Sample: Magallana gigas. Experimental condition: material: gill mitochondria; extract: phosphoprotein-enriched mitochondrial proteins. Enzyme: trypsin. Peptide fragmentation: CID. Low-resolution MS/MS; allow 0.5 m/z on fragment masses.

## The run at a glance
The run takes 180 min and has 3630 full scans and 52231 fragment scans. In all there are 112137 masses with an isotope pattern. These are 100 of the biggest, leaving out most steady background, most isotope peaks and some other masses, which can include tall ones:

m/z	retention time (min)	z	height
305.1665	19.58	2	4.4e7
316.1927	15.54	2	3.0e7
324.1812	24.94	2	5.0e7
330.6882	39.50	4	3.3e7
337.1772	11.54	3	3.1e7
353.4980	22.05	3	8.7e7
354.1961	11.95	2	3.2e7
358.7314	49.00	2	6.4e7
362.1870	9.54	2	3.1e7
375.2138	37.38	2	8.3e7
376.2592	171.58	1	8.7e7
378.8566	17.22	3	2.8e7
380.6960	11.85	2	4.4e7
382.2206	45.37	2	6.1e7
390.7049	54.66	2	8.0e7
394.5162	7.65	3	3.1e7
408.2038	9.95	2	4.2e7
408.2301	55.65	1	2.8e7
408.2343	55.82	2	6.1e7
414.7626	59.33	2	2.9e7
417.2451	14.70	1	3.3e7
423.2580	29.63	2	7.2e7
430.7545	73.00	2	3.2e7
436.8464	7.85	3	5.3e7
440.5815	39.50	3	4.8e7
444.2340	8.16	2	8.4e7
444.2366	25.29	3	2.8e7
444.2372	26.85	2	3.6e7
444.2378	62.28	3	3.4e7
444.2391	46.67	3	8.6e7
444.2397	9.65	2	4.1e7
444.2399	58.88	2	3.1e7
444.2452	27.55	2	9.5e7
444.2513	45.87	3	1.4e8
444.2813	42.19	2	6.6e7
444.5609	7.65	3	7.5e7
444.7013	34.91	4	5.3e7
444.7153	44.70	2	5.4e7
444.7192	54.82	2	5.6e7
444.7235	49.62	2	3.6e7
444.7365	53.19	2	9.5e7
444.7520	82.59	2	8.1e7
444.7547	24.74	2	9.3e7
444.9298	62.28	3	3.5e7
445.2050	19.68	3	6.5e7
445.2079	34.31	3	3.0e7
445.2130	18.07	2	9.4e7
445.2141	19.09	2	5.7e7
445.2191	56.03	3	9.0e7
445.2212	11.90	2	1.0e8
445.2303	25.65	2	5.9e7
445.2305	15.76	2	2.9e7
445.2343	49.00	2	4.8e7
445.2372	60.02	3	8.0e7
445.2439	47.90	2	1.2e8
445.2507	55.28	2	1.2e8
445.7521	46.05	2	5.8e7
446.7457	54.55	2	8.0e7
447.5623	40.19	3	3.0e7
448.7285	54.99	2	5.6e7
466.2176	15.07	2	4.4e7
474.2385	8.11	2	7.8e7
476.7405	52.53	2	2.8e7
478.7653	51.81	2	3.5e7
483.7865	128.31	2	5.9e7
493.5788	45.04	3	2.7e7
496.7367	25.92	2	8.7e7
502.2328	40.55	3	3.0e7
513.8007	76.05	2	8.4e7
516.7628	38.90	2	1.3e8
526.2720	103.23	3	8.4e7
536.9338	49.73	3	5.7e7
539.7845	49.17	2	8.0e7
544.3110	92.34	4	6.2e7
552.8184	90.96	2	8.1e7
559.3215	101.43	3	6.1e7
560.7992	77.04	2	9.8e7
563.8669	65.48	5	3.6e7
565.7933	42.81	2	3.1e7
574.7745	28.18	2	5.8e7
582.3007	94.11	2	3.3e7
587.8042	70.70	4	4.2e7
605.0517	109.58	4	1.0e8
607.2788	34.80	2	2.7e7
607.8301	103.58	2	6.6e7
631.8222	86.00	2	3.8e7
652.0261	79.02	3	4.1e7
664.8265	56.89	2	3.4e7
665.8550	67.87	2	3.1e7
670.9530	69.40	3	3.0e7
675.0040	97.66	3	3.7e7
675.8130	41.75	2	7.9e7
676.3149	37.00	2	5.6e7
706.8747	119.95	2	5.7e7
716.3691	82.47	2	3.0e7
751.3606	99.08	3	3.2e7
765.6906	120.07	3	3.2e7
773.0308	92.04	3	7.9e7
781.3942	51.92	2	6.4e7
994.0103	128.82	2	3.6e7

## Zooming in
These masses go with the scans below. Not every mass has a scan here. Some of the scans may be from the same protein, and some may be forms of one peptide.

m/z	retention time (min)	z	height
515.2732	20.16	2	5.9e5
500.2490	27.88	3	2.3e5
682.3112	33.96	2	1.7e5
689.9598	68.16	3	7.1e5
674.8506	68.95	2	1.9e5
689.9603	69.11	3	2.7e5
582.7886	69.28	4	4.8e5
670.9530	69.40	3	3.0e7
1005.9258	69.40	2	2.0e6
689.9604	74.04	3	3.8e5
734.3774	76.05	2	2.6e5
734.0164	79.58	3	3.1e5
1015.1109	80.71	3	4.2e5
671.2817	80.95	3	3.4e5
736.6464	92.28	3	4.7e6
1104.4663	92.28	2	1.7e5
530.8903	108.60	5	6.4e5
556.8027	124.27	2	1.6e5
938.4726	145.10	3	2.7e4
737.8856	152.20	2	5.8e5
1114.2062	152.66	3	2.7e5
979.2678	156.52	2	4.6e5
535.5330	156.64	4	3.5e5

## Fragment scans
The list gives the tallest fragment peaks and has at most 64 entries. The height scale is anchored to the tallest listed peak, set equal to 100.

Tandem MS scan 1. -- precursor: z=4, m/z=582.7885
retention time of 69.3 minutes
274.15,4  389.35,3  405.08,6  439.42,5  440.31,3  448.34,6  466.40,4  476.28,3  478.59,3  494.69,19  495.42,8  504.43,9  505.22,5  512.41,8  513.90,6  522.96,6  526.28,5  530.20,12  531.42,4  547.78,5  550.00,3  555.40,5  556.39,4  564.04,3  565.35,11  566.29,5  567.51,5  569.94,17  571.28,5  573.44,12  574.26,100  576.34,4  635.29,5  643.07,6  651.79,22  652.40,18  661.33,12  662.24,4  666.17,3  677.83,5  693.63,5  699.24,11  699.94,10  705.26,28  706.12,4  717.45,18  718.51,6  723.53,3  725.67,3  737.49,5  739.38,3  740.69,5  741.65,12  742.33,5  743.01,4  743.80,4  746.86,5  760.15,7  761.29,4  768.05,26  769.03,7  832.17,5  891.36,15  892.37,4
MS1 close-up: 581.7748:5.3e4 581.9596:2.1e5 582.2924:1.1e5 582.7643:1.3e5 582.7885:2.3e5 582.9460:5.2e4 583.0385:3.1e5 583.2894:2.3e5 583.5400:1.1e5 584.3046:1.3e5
Candidate sequences: {"TNLHVTQTMEELC(+57.02)ANPDVKK": "near certain, 99%"}
Source protein: Long-chain-fatty-acid--CoA ligase (CGI_10007209, K1PUL2, Magallana gigas)
Labelled peaks: y11^2+ = 651.79; y12^2+ = 717.45; y13^2+ = 768.05; y18^3+ = 705.26; b5 = 565.35; b12^2+ or y18-18^3+ = 699.24; b5 iso1 = 566.29

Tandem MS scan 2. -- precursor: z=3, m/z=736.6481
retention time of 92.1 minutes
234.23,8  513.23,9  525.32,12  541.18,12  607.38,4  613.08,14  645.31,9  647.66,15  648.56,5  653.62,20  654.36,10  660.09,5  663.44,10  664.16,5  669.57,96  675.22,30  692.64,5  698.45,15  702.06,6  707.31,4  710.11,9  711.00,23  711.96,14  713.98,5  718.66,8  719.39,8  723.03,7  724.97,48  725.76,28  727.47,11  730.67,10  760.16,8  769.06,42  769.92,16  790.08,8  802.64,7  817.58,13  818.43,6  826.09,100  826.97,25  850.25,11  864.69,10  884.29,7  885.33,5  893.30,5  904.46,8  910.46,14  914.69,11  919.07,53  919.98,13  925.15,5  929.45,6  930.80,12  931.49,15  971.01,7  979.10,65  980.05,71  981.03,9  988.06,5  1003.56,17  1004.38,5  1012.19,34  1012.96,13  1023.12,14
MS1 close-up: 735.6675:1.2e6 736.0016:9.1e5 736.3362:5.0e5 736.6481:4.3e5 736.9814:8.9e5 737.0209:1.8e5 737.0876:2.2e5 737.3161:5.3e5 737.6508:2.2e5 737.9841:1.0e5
Candidate sequences: {"QGWWNDDQENEWKEESK": "near certain, 99%"}
Source protein: 2-oxoisovalerate dehydrogenase subunit alpha (CGI_10024793, K1S4J4, Magallana gigas)
Labelled peaks: y2 = 234.23; y8^2+ = 525.32; y12^2+ = 769.06; y12^3+ = 513.23; y13^2+ = 826.09; y14^2+ = 919.07; y14^3+ = 613.08; y15^2+ = 1012.19; y15^3+ = 675.22; b15^2+ = 988.06; b4-17 = 541.18; b7-18 = 884.29; b15-18^2+ = 979.10; parent-18^3+ = 730.67

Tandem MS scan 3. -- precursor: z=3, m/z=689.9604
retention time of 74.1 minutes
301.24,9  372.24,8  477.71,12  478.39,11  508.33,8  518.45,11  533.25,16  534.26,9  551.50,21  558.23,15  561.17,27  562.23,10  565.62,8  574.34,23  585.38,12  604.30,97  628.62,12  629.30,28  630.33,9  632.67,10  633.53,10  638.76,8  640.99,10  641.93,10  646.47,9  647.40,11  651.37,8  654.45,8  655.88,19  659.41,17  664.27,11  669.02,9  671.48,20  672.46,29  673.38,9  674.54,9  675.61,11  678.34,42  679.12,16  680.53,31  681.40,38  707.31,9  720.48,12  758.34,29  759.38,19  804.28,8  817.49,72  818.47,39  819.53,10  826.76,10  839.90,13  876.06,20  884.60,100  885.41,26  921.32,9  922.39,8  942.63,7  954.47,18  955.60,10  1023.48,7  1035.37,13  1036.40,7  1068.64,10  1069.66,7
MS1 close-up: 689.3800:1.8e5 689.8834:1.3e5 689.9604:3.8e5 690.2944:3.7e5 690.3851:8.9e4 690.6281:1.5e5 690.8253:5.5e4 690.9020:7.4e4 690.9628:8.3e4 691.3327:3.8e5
Candidate sequences: {"(+57.02)-NEDKYPTQNYEAWSEH": "toss-up, 55%", "NE(+57.02)DKYPTQNYEAWSEH": "long shot, 10%", "none of these": "long shot, 35%"}
Too few site-determining ions to place the modification firmly.
Source protein: 2-oxoisovalerate dehydrogenase subunit alpha (CGI_10024793, K1S4J4, Magallana gigas), if the peptide is right
Labelled peaks (top candidate): y3 = 372.24; y4 = 558.23; y5 = 629.30; y6 = 758.34; y7 = 921.32; y8 = 1035.37; y8^2+ = 518.45; y11^2+ = 681.40; y13^2+ = 826.76; y14^2+ = 884.60; b2 = 301.24; b5 = 707.31; b6 = 804.28; b9^2+ = 574.34; b10^2+ = 655.88; b11^2+ = 720.48; b8-18^2+ = 508.33; y5 iso1 = 630.33; y8 iso1 = 1036.40

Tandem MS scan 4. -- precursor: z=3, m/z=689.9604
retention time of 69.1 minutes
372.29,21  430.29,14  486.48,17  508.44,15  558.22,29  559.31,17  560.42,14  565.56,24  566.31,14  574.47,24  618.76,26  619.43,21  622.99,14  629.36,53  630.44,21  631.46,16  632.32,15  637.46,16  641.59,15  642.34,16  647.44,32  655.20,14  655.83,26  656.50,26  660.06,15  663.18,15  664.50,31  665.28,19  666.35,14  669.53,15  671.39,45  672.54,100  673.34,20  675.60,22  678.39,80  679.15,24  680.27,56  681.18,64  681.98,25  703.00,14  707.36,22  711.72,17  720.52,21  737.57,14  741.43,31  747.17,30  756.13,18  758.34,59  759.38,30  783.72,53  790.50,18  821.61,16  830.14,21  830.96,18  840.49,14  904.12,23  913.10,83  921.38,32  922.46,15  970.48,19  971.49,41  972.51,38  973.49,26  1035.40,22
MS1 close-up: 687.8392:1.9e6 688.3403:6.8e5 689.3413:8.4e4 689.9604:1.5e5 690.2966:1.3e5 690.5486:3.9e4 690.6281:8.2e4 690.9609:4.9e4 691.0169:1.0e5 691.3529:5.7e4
Candidate sequences: {"NEDK(+57.02)YPTQNYEAWSEH": "long shot, 25%", "NED(+57.02)KYPTQNYEAWSEH": "long shot, 25%", "(+57.02)-NEDKYPTQNYEAWSEH": "long shot, 20%", "none of these": "long shot, 30%"}
Too few site-determining ions to place the modification firmly.
Source protein: 2-oxoisovalerate dehydrogenase subunit alpha (CGI_10024793, K1S4J4, Magallana gigas), if the peptide is right
Labelled peaks (top candidate): y3 = 372.29; y4 = 558.22; y5 = 629.36; y6 = 758.34; y7 = 921.38; y8 = 1035.40; y11^2+ = 681.18; y14^2+ = 913.10; b5 = 707.36; b9^2+ = 574.47; b10^2+ = 655.83; b11^2+ = 720.52; b12^2+ = 756.13; y5 iso1 = 630.44; y6 iso1 = 759.38; y7 iso1 = 922.46

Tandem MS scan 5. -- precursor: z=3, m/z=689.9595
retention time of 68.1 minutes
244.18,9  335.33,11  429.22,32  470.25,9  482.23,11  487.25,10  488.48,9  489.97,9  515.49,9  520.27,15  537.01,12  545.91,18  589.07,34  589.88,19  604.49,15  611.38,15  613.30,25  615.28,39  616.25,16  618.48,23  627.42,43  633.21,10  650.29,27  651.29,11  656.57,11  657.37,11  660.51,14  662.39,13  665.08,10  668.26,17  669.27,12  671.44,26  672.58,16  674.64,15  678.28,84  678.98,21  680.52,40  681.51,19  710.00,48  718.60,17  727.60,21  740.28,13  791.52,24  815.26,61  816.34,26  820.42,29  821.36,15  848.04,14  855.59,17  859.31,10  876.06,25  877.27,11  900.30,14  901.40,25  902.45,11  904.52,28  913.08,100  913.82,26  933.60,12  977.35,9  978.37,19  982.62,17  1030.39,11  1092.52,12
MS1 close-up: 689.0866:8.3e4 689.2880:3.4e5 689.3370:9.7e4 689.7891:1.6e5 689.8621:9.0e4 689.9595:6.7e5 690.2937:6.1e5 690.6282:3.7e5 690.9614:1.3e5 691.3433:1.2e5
Candidate sequences: {"NEDKYPTQNYEAWSEH(+57.02)": "toss-up, 60%", "NEDKYPTQNYEAWSE(+57.02)H": "long shot, 15%", "none of these": "long shot, 25%"}
Too few site-determining ions to place the modification firmly.
Source protein: 2-oxoisovalerate dehydrogenase subunit alpha (CGI_10024793, K1S4J4, Magallana gigas), if the peptide is right
Labelled peaks (top candidate): y3 = 429.22; y4 = 615.28; y6 = 815.26; y7 = 978.37; y8 = 1092.52; y11^2+ = 710.00; y12^2+ = 791.52; y13^2+ = 855.59; y14^2+ = 913.08; y15^2+ = 977.35; b4 = 487.25; b5 = 650.29; b9^2+ = 545.91; b10^2+ = 627.42; b12^2+ = 727.60; y5-18 = 668.26; b2 or b4^2+ = 244.18; b13^2+ or a7 = 820.42; y4 iso1 = 616.25; b5 iso1 = 651.29; y6 iso1 = 816.34

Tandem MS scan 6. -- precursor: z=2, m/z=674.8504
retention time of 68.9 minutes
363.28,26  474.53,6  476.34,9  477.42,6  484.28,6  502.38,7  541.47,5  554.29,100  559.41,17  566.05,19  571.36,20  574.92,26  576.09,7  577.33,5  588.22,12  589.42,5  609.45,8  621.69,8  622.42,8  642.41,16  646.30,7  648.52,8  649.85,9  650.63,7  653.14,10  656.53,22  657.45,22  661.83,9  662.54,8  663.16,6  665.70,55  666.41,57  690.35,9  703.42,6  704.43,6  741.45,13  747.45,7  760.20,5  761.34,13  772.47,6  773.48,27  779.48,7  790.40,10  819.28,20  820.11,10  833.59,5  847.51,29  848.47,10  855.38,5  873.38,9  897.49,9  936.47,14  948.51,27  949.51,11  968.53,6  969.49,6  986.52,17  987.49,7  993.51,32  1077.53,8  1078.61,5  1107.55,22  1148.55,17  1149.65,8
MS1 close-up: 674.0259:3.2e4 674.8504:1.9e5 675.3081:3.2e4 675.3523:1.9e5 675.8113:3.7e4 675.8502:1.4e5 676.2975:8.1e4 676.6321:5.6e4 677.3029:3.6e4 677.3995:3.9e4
Candidate sequences: {"SIAETGSNILSEK": "near certain, 99%"}
Source protein: Latrophilin-3 (A0A8W8JY74, Magallana gigas)
Labelled peaks: y3 = 363.28; y4 = 476.34; y6 = 703.42; y7 = 790.40; y8 = 847.51; y9 = 948.51; y10 = 1077.53; y11 = 1148.55; y11^2+ = 574.92; b5 = 502.38; b6 = 559.41; b7 = 646.30; b9 = 873.38; b10 = 986.52; y5-18 = 571.36; y7-18 = 772.47; b5-18 = 484.28; b9-18 = 855.38; b10-18 = 968.53; b10-17 = 969.49; parent-18^2+ = 665.70; y8 iso1 = 848.47; y9 iso1 = 949.51; b10 iso1 = 987.49; y10 iso1 = 1078.61; y11 iso1 = 1149.65

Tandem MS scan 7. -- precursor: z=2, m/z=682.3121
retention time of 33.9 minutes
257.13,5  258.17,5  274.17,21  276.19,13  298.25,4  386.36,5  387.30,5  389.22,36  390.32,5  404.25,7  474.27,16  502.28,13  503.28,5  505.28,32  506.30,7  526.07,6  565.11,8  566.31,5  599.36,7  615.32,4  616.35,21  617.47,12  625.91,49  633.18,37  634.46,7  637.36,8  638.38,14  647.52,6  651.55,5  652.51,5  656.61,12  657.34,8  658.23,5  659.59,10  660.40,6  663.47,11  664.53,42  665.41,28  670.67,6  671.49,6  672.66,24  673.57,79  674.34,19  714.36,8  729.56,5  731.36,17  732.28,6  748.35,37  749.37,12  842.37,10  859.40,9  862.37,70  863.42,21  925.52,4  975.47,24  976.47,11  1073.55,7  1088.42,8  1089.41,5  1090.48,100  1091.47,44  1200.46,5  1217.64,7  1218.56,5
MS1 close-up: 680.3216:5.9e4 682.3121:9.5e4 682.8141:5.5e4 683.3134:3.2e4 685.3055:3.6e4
Candidate sequences: {"LC(+57.02)DLNDQTQEK": "near certain, 99%"}
Source protein: Long-chain-fatty-acid--CoA ligase (CGI_10007209, K1PUL2, Magallana gigas)
Labelled peaks: y2 = 276.19; y3 = 404.25; y4 = 505.28; y5 = 633.18; y6 = 748.35; y7 = 862.37; y8 = 975.47; y9 = 1090.48; y10^2+ = 625.91; b2 = 274.17; b3 = 389.22; b4 = 502.28; b5 = 616.35; b6 = 731.36; b7 = 859.40; b9 = 1088.42; b10 = 1217.64; y2-18 = 258.17; y5-18 = 615.32; y9-17 = 1073.55; b2-17 = 257.13; b5-17 = 599.36; b6-17 = 714.36; b7-17 = 842.37; b10-17 = 1200.46; a4 = 474.27; parent-18^2+ = 673.57; b3 iso1 = 390.32; b4 iso1 = 503.28; y4 iso1 = 506.30; b6 iso1 = 732.28; y6 iso1 = 749.37; y7 iso1 = 863.42; y8 iso1 = 976.47; b9 iso1 = 1089.41; y9 iso1 = 1091.47; b10 iso1 = 1218.56

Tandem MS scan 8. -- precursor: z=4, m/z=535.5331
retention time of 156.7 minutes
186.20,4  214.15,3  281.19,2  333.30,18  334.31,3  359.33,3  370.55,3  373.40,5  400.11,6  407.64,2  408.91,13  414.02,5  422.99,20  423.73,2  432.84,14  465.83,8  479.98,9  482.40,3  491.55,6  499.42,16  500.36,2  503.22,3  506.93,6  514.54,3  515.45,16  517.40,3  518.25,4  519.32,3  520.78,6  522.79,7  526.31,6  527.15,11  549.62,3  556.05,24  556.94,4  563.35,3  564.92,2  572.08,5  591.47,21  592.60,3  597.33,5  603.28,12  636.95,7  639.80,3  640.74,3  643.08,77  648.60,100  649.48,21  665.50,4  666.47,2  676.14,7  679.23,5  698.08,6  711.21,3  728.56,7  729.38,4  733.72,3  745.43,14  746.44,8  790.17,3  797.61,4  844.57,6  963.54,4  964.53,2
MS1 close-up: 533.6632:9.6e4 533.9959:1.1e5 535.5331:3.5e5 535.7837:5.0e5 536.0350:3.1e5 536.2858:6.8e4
Candidate sequences: {"NVRPDYVNAIWHIIDWK": "near certain, 99%"}
Source protein: Superoxide dismutase (A0A8W8JBN8, Magallana gigas)
Labelled peaks: y2 = 333.30; y7^2+ = 499.42; y8^2+ = 556.05; y9^2+ = 591.47; y10^2+ = 648.60; y10^3+ = 432.84; y11^2+ = 698.08; y11^3+ = 465.83; y15^2+ = 963.54; y15^3+ = 643.08; b2 = 214.15; b6 = 745.43; b7 = 844.57; b7^2+ = 422.99; b8^2+ = 479.98; b9^2+ = 515.45; b13^2+ = 790.17; b13^3+ = 527.15; b15^3+ = 603.28; b6 iso1 = 746.44

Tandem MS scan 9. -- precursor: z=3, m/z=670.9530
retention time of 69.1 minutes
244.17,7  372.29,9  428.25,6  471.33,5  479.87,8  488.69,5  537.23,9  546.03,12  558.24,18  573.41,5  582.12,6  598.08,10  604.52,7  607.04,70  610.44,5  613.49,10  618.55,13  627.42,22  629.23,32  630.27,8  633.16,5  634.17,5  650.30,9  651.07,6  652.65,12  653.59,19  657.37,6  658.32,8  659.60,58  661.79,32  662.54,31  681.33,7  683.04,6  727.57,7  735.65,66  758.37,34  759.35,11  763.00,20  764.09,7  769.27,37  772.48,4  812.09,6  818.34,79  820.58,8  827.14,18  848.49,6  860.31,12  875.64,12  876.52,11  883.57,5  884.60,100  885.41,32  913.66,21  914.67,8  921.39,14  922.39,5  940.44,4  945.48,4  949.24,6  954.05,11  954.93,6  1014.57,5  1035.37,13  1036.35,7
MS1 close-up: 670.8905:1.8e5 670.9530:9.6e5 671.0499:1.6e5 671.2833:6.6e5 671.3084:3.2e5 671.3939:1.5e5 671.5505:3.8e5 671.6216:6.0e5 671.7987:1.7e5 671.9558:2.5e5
Candidate sequences: {"NEDKYPTQNYEAWSEH": "near certain, 99%"}
Source protein: 2-oxoisovalerate dehydrogenase subunit alpha (CGI_10024793, K1S4J4, Magallana gigas)
Labelled peaks: y3 = 372.29; y4 = 558.24; y5 = 629.23; y6 = 758.37; y7 = 921.39; y8 = 1035.37; y11^2+ = 681.33; y12^2+ = 763.00; y13^2+ = 827.14; y14^2+ = 884.60; b5 = 650.30; b7 = 848.49; b8^2+ = 488.69; b9^2+ = 546.03; b10^2+ = 627.42; b12^2+ = 727.57; b9-17^2+ or b9-18^2+ = 537.23; y5 iso1 = 630.27; y6 iso1 = 759.35; y7 iso1 = 922.39; y8 iso1 = 1036.35

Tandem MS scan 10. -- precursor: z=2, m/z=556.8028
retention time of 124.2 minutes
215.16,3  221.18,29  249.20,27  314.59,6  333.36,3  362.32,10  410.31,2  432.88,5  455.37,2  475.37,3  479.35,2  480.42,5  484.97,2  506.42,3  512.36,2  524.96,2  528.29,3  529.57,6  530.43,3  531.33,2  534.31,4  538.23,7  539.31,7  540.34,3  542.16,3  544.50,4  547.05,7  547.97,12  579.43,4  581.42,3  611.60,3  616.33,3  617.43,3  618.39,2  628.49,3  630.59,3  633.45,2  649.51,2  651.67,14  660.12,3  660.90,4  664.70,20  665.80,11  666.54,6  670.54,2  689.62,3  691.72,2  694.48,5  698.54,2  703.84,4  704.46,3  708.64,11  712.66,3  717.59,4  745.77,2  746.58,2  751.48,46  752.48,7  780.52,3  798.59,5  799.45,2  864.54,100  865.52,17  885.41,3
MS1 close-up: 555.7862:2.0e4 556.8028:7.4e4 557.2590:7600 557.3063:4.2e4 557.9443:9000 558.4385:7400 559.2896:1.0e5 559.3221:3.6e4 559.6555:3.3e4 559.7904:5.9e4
Candidate sequences: {"TFLGDVFSVK": "near certain, 99%"}
Source protein: Hemoglobinase (A0A8W8HZE0, Magallana gigas) (or a close relative)
Labelled peaks: y3 = 333.36; y4 = 480.42; y5 = 579.43; y6 = 694.48; y7 = 751.48; y8 = 864.54; b2 = 249.20; b3 = 362.32; b5 = 534.31; b6 = 633.45; b7 = 780.52; a2 = 221.18; parent-18^2+ = 547.97; y8 iso1 = 865.52

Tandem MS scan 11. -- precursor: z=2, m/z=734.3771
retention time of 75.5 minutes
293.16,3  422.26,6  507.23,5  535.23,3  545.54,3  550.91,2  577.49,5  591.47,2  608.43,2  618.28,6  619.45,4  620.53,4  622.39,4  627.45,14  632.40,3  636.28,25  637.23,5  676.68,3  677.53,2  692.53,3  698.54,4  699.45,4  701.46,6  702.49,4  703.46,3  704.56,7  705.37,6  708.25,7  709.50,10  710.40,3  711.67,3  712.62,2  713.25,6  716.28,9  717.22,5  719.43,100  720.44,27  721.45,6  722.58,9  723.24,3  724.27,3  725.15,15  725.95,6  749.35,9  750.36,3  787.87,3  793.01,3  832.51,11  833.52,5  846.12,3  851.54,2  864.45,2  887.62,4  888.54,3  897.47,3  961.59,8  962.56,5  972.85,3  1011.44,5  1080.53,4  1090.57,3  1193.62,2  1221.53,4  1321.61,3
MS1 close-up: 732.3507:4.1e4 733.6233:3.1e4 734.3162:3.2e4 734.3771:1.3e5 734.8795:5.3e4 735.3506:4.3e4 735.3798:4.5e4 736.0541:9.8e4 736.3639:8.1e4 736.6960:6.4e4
Candidate sequences: {"DVYEEIPPHLQK": "near certain, 99%"}
Source protein: 2-oxoisovalerate dehydrogenase subunit alpha (CGI_10024793, K1S4J4, Magallana gigas)
Labelled peaks: y5 = 622.39; y6 = 719.43; y7 = 832.51; y8 = 961.59; y9 = 1090.57; y10^2+ = 627.45; b4 = 507.23; b5 = 636.28; b6 = 749.35; b9 = 1080.53; b10 = 1193.62; b11 = 1321.61; y6-18 = 701.46; b5-18 = 618.28; parent-18^2+ = 725.15; b5 iso1 = 637.23; y6 iso1 = 720.44; b6 iso1 = 750.36; y7 iso1 = 833.52; y8 iso1 = 962.56

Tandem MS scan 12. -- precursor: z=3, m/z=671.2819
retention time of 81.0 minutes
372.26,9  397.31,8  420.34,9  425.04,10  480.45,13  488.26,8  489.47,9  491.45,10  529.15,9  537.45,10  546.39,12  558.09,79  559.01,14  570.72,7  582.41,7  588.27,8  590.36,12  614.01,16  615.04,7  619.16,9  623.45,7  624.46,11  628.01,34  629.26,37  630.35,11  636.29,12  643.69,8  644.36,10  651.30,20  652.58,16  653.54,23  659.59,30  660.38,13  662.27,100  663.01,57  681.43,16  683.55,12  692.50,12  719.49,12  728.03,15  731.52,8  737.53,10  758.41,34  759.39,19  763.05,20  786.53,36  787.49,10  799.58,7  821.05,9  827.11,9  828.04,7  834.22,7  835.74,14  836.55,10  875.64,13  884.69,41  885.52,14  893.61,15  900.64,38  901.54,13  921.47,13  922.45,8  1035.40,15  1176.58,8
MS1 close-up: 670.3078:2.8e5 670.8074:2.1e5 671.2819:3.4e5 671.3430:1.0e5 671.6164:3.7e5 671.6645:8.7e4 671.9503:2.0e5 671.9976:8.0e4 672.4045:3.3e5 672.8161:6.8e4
Compared with scan 9, this peptide measures about 0.99 Da heavier. Shared peaks include that scan's y5, y6, y7, y8, y11^2+, y12^2+, y13^2+ and y14^2+.
Candidate sequences: {"N(+0.98)EDKYPTQNYEAWSEH": "very likely, 90%"}
Source protein: 2-oxoisovalerate dehydrogenase subunit alpha (CGI_10024793, K1S4J4, Magallana gigas)
Labelled peaks: y3 = 372.26; y4 = 558.09; y5 = 629.26; y6 = 758.41; y7 = 921.47; y8 = 1035.40; y9^2+ = 582.41; y11^2+ = 681.43; y12^2+ = 763.05; y13^2+ = 827.11; y14^2+ = 884.69; b4 = 488.26; b5 = 651.30; b8^2+ = 489.47; b9^2+ = 546.39; b10^2+ = 628.01; b11^2+ = 692.50; b12^2+ = 728.03; b13^2+ = 821.05; b8-18^2+ = 480.45; b9-18^2+ = 537.45; y4 iso1 = 559.01; y5 iso1 = 630.35; y6 iso1 = 759.39; y7 iso1 = 922.45

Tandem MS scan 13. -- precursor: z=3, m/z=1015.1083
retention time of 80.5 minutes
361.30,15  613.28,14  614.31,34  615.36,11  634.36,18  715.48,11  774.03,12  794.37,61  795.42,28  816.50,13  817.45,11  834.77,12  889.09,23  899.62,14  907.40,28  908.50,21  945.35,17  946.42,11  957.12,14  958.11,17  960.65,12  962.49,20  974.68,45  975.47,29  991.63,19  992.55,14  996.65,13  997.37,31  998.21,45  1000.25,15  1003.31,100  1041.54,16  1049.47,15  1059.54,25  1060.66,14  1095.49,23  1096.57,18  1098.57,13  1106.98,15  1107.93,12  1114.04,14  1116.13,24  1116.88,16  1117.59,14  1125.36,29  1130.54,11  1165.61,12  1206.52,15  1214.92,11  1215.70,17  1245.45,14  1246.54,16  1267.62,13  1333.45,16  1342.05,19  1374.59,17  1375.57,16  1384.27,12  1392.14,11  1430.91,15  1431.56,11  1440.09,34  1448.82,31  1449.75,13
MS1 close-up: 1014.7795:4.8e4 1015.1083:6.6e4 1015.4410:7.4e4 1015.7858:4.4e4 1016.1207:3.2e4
Candidate sequences: no reliable match

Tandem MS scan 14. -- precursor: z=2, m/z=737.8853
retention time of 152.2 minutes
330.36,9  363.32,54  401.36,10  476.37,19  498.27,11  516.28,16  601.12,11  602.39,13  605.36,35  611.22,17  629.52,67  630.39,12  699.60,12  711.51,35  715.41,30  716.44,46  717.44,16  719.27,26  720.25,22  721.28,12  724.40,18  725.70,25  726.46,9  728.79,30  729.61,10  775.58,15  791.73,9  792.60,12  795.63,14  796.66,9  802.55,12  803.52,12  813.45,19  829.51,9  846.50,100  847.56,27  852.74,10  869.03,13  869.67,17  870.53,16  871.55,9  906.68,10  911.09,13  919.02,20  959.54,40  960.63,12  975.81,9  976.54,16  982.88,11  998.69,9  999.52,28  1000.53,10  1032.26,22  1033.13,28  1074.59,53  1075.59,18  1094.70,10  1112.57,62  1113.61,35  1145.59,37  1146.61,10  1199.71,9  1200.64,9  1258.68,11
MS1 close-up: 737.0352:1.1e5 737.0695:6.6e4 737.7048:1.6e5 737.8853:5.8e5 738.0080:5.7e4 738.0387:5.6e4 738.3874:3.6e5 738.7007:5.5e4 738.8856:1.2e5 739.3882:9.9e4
Candidate sequences: {"TDLADILQEISEK": "near certain, 99%"}
Source protein: Gamma-glutamyltranspeptidase 1 (A0A8W8LF55, Magallana gigas)
Labelled peaks: y3 = 363.32; y4 = 476.37; y5 = 605.36; y7 = 846.50; y8 = 959.54; y9 = 1074.59; y10 = 1145.59; y11 = 1258.68; b4 = 401.36; b5 = 516.28; b9 = 999.52; b10 = 1112.57; b11 = 1199.71; y6-18 = 715.41; y7-17 = 829.51; b5-18 = 498.27; b7-18 = 724.40; b10-18 = 1094.70; parent-18^2+ = 728.79; y7 iso1 = 847.56; y8 iso1 = 960.63; b9 iso1 = 1000.53; y9 iso1 = 1075.59; b10 iso1 = 1113.61; y10 iso1 = 1146.61

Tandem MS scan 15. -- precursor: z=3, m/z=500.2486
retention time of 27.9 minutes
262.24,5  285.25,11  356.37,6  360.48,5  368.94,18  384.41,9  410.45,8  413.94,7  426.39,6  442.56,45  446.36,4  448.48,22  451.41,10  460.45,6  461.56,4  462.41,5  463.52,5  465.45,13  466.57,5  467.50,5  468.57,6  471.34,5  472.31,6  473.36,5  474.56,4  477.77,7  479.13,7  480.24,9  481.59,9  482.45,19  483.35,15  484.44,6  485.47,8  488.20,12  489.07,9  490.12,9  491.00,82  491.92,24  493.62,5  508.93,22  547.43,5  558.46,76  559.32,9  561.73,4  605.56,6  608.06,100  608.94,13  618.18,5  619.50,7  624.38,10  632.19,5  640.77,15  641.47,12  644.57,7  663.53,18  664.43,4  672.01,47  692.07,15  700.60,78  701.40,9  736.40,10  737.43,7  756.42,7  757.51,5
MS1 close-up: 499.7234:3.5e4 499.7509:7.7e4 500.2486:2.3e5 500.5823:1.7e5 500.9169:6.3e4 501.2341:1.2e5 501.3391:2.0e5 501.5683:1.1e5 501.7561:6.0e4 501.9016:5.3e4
Candidate sequences: {"VGQVVDRPC(+57.02)PEDK": "near certain, 99%"}
Source protein: Latrophilin-3 (A0A8W8JY74, Magallana gigas)
Labelled peaks: y2 = 262.24; y4 = 488.20; y7^2+ = 451.41; y8^2+ = 508.93; y9^2+ = 558.46; y10^2+ = 608.06; y11^2+ = 672.01; y11^3+ = 448.48; y12^2+ = 700.60; b3 = 285.25; b4 = 384.41; b7-18^2+ = 368.94

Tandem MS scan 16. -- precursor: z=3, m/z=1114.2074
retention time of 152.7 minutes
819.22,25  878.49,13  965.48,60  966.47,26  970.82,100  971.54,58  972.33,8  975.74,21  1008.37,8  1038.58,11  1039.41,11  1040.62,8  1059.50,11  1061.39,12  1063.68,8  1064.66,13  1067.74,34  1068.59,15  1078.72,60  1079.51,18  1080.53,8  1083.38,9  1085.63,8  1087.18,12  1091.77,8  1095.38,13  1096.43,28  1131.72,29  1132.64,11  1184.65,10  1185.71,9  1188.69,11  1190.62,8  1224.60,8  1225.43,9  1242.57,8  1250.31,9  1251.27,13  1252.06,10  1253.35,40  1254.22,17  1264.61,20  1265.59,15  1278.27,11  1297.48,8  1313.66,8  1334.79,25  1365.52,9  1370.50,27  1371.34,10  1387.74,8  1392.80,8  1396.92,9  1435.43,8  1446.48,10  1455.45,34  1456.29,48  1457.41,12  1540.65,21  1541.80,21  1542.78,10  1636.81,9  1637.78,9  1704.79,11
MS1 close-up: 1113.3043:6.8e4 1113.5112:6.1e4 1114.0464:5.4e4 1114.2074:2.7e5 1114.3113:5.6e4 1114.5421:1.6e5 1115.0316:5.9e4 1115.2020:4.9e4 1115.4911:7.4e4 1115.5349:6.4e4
Candidate sequences: {"VSNN(+0.98)GEAYGWKPSPSEPFQWISYNDVLVR": "likely, 70%", "VSN(+0.98)NGEAYGWKPSPSEPFQWISYNDVLVR": "long shot, 15%", "VSNNGEAYGWKPSPSEPFQWISYNDVLVR as its M+1 isotope": "long shot, 5%"}
Source protein: Long-chain-fatty-acid--CoA ligase (CGI_10007209, K1PUL2, Magallana gigas)
Labelled peaks (top candidate): y7 = 878.49; y8 = 965.48; y9 = 1078.72; y10 = 1264.61; y11 = 1392.80; y13 = 1636.81; y16^2+ = 975.74; y18^2+ = 1067.74; y19^2+ = 1131.72; y20^2+ = 1224.60; y21^2+ = 1253.35; y22^2+ = 1334.79; b16 = 1704.79; b19^2+ = 1039.41; b21^2+ = 1188.69; b23^2+ = 1313.66; b11-17 = 1190.62; y13^2+ or b8-17 = 819.22; y23^2+ or b24^2+ = 1370.50; y8 iso1 = 966.47; y10 iso1 = 1265.59; y13 iso1 = 1637.78

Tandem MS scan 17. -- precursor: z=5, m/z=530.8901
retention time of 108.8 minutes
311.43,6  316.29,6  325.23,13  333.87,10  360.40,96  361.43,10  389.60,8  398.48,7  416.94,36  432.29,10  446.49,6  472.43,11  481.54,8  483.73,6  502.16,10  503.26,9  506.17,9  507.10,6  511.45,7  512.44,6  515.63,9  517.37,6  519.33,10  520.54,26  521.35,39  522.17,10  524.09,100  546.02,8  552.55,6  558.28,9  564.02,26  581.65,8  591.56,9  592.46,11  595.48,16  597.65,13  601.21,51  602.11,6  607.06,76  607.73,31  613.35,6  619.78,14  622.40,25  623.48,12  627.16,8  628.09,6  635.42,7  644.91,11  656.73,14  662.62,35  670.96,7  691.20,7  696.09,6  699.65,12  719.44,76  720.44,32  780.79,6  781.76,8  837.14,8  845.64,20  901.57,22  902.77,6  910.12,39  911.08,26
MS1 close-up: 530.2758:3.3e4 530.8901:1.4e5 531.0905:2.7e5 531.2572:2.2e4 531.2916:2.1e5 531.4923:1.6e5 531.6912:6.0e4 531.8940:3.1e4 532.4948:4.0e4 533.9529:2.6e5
Candidate sequences: {"KKPNPTELFKDVYEEIPPHLQK": "near certain, 99%"}
Source protein: 2-oxoisovalerate dehydrogenase subunit alpha (CGI_10024793, K1S4J4, Magallana gigas)
Labelled peaks: y5 = 622.40; y6 = 719.44; y6^2+ = 360.40; y7^2+ = 416.94; y9^2+ = 546.02; y16^3+ = 662.62; b6^2+ = 333.87; b10^2+ = 592.46; b12^2+ = 699.65; b13^3+ = 521.35; b14^2+ = 845.64; b15^2+ = 910.12; b15^3+ = 607.06; b16^3+ = 644.91; y5 iso1 = 623.48; y6 iso1 = 720.44

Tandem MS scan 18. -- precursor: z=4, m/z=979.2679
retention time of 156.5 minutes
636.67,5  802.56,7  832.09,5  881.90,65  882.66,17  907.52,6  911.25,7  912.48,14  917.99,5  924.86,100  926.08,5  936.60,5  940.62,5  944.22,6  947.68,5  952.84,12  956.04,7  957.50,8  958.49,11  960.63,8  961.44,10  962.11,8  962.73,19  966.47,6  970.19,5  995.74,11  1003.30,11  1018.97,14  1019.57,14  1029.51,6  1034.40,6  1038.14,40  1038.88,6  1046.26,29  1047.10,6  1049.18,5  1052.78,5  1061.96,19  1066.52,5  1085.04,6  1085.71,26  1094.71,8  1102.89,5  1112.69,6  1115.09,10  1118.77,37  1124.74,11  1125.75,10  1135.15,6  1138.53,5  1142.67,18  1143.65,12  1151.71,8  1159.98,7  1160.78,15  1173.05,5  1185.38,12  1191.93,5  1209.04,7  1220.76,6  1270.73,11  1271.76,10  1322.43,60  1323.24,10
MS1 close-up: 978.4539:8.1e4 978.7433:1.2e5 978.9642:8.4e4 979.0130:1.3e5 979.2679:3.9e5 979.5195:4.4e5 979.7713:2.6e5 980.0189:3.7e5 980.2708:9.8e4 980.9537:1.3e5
Candidate sequences: {"GTMATVVAAGAVLKPGGIDISPEDTLISYLPLAHSYER as its M+1 isotope": "very likely, 85%", "none of these": "long shot, 15%"}
Source protein: Long-chain-fatty-acid--CoA ligase (CGI_10007209, K1PUL2, Magallana gigas)
Labelled peaks: y9 = 1085.71; y18^2+ = 1046.26; y19^2+ = 1102.89; y24^2+ = 1322.43; y24^3+ = 881.90; y25^3+ = 924.86; y28^3+ = 1018.97; y29^3+ = 1038.14; y30^3+ = 1061.96; y34^3+ = 1185.38; b9 = 802.56; b12 = 1029.51; b13 = 1142.67; b14 = 1270.73; b13-18 = 1124.74; b11-18 or b20^2+ = 912.48; b13-18 iso1 = 1125.75; b13 iso1 = 1143.65; b14 iso1 = 1271.76

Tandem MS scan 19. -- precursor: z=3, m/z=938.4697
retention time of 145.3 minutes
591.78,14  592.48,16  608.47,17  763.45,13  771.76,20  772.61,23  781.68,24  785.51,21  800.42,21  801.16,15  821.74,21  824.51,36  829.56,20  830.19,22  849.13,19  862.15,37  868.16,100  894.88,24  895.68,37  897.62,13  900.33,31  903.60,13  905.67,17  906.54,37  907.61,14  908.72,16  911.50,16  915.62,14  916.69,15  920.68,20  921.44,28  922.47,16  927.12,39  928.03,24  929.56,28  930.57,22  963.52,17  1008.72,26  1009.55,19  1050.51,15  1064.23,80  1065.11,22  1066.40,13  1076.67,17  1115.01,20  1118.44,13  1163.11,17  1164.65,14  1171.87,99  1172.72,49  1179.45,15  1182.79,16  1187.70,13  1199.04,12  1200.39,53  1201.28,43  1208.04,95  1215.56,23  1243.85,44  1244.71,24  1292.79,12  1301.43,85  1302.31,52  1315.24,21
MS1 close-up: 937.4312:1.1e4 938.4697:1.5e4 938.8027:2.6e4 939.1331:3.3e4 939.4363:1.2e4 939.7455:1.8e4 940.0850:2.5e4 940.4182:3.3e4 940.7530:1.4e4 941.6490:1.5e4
Candidate sequences: none found

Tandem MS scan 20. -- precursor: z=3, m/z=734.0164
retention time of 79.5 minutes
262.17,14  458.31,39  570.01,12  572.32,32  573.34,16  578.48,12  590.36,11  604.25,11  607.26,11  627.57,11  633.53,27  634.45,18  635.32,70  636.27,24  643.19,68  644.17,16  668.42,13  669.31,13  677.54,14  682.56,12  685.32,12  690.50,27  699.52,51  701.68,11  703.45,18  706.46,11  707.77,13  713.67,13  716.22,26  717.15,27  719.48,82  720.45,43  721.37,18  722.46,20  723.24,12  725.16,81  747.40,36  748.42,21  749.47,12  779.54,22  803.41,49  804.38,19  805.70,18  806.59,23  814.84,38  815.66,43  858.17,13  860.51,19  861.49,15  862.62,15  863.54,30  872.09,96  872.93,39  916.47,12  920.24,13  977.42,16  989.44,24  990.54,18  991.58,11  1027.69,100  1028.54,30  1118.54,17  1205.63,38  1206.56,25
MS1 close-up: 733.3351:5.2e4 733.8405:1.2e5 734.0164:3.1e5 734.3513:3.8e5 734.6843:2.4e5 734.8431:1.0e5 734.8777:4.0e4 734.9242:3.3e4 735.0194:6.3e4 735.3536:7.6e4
Candidate sequences: {"TNLHVTQTMEELC(+57.02)ANPDVK": "near certain, 99%"}
Source protein: Long-chain-fatty-acid--CoA ligase (CGI_10007209, K1PUL2, Magallana gigas)
Labelled peaks: y4 = 458.31; y5 = 572.32; y7 = 803.41; y8 = 916.47; b10^2+ = 578.48; b12^2+ = 699.52; b13^2+ = 779.54; b14^2+ = 814.84; b15^2+ = 872.09; b18^2+ = 1027.69; b12-18^2+ = 690.50; y6 or b11^2+ = 643.19; y5 iso1 = 573.34; y7 iso1 = 804.38

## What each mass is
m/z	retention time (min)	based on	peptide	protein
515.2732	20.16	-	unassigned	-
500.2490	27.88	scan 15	VGQVVDRPC(+57.02)PEDK	Latrophilin-3 (A0A8W8JY74)
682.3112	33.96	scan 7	LC(+57.02)DLNDQTQEK	Long-chain-fatty-acid--CoA ligase (K1PUL2)
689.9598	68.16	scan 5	NEDKYPTQNYEAWSEH(+57.02) (uncertain)	2-oxoisovalerate dehydrogenase subunit alpha (K1S4J4), if the peptide is right
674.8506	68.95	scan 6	SIAETGSNILSEK	Latrophilin-3 (A0A8W8JY74)
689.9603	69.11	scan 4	NEDK(+57.02)YPTQNYEAWSEH (only a guess)	2-oxoisovalerate dehydrogenase subunit alpha (K1S4J4), if the peptide is right
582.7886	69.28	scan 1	TNLHVTQTMEELC(+57.02)ANPDVKK	Long-chain-fatty-acid--CoA ligase (K1PUL2)
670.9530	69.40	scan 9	NEDKYPTQNYEAWSEH	2-oxoisovalerate dehydrogenase subunit alpha (K1S4J4)
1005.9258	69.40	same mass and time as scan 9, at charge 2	NEDKYPTQNYEAWSEH	2-oxoisovalerate dehydrogenase subunit alpha (K1S4J4)
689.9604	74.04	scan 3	(+57.02)-NEDKYPTQNYEAWSEH (uncertain)	2-oxoisovalerate dehydrogenase subunit alpha (K1S4J4), if the peptide is right
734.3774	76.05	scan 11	DVYEEIPPHLQK	2-oxoisovalerate dehydrogenase subunit alpha (K1S4J4)
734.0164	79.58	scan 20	TNLHVTQTMEELC(+57.02)ANPDVK	Long-chain-fatty-acid--CoA ligase (K1PUL2)
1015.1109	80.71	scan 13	unassigned	-
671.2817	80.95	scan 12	N(+0.98)EDKYPTQNYEAWSEH	2-oxoisovalerate dehydrogenase subunit alpha (K1S4J4)
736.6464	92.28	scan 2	QGWWNDDQENEWKEESK	2-oxoisovalerate dehydrogenase subunit alpha (K1S4J4)
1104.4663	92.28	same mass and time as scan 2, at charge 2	QGWWNDDQENEWKEESK	2-oxoisovalerate dehydrogenase subunit alpha (K1S4J4)
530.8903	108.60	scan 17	KKPNPTELFKDVYEEIPPHLQK	2-oxoisovalerate dehydrogenase subunit alpha (K1S4J4)
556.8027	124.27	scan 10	TFLGDVFSVK	Hemoglobinase (A0A8W8HZE0) (or a close relative)
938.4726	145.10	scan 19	unassigned	-
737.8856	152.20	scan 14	TDLADILQEISEK	Gamma-glutamyltranspeptidase 1 (A0A8W8LF55)
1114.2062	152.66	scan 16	VSNN(+0.98)GEAYGWKPSPSEPFQWISYNDVLVR (modification uncertain)	Long-chain-fatty-acid--CoA ligase (K1PUL2)
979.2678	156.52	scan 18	GTMATVVAAGAVLKPGGIDISPEDTLISYLPLAHSYER as its M+1 isotope	Long-chain-fatty-acid--CoA ligase (K1PUL2)
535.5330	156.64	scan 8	NVRPDYVNAIWHIIDWK	Superoxide dismutase (A0A8W8JBN8)

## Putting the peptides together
- Scans 1, 7, 16, 18 and 20: 5 peptides of Long-chain-fatty-acid--CoA ligase (CGI_10007209, K1PUL2, Magallana gigas). These scans cover residues 109-119, 194-222, 383-420 and 708-727 of its 865 residues.
- Scans 2, 9, 11, 12 and 17: 4 peptides of 2-oxoisovalerate dehydrogenase subunit alpha (CGI_10024793, K1S4J4, Magallana gigas). These scans cover residues 357-373, 387-408 and 420-435 of its 435 residues. Scans 3, 4 and 5 may belong here too.
- Scans 6 and 15: 2 peptides of Latrophilin-3 (A0A8W8JY74, Magallana gigas). These scans cover residues 252-264 and 362-374 of its 1155 residues.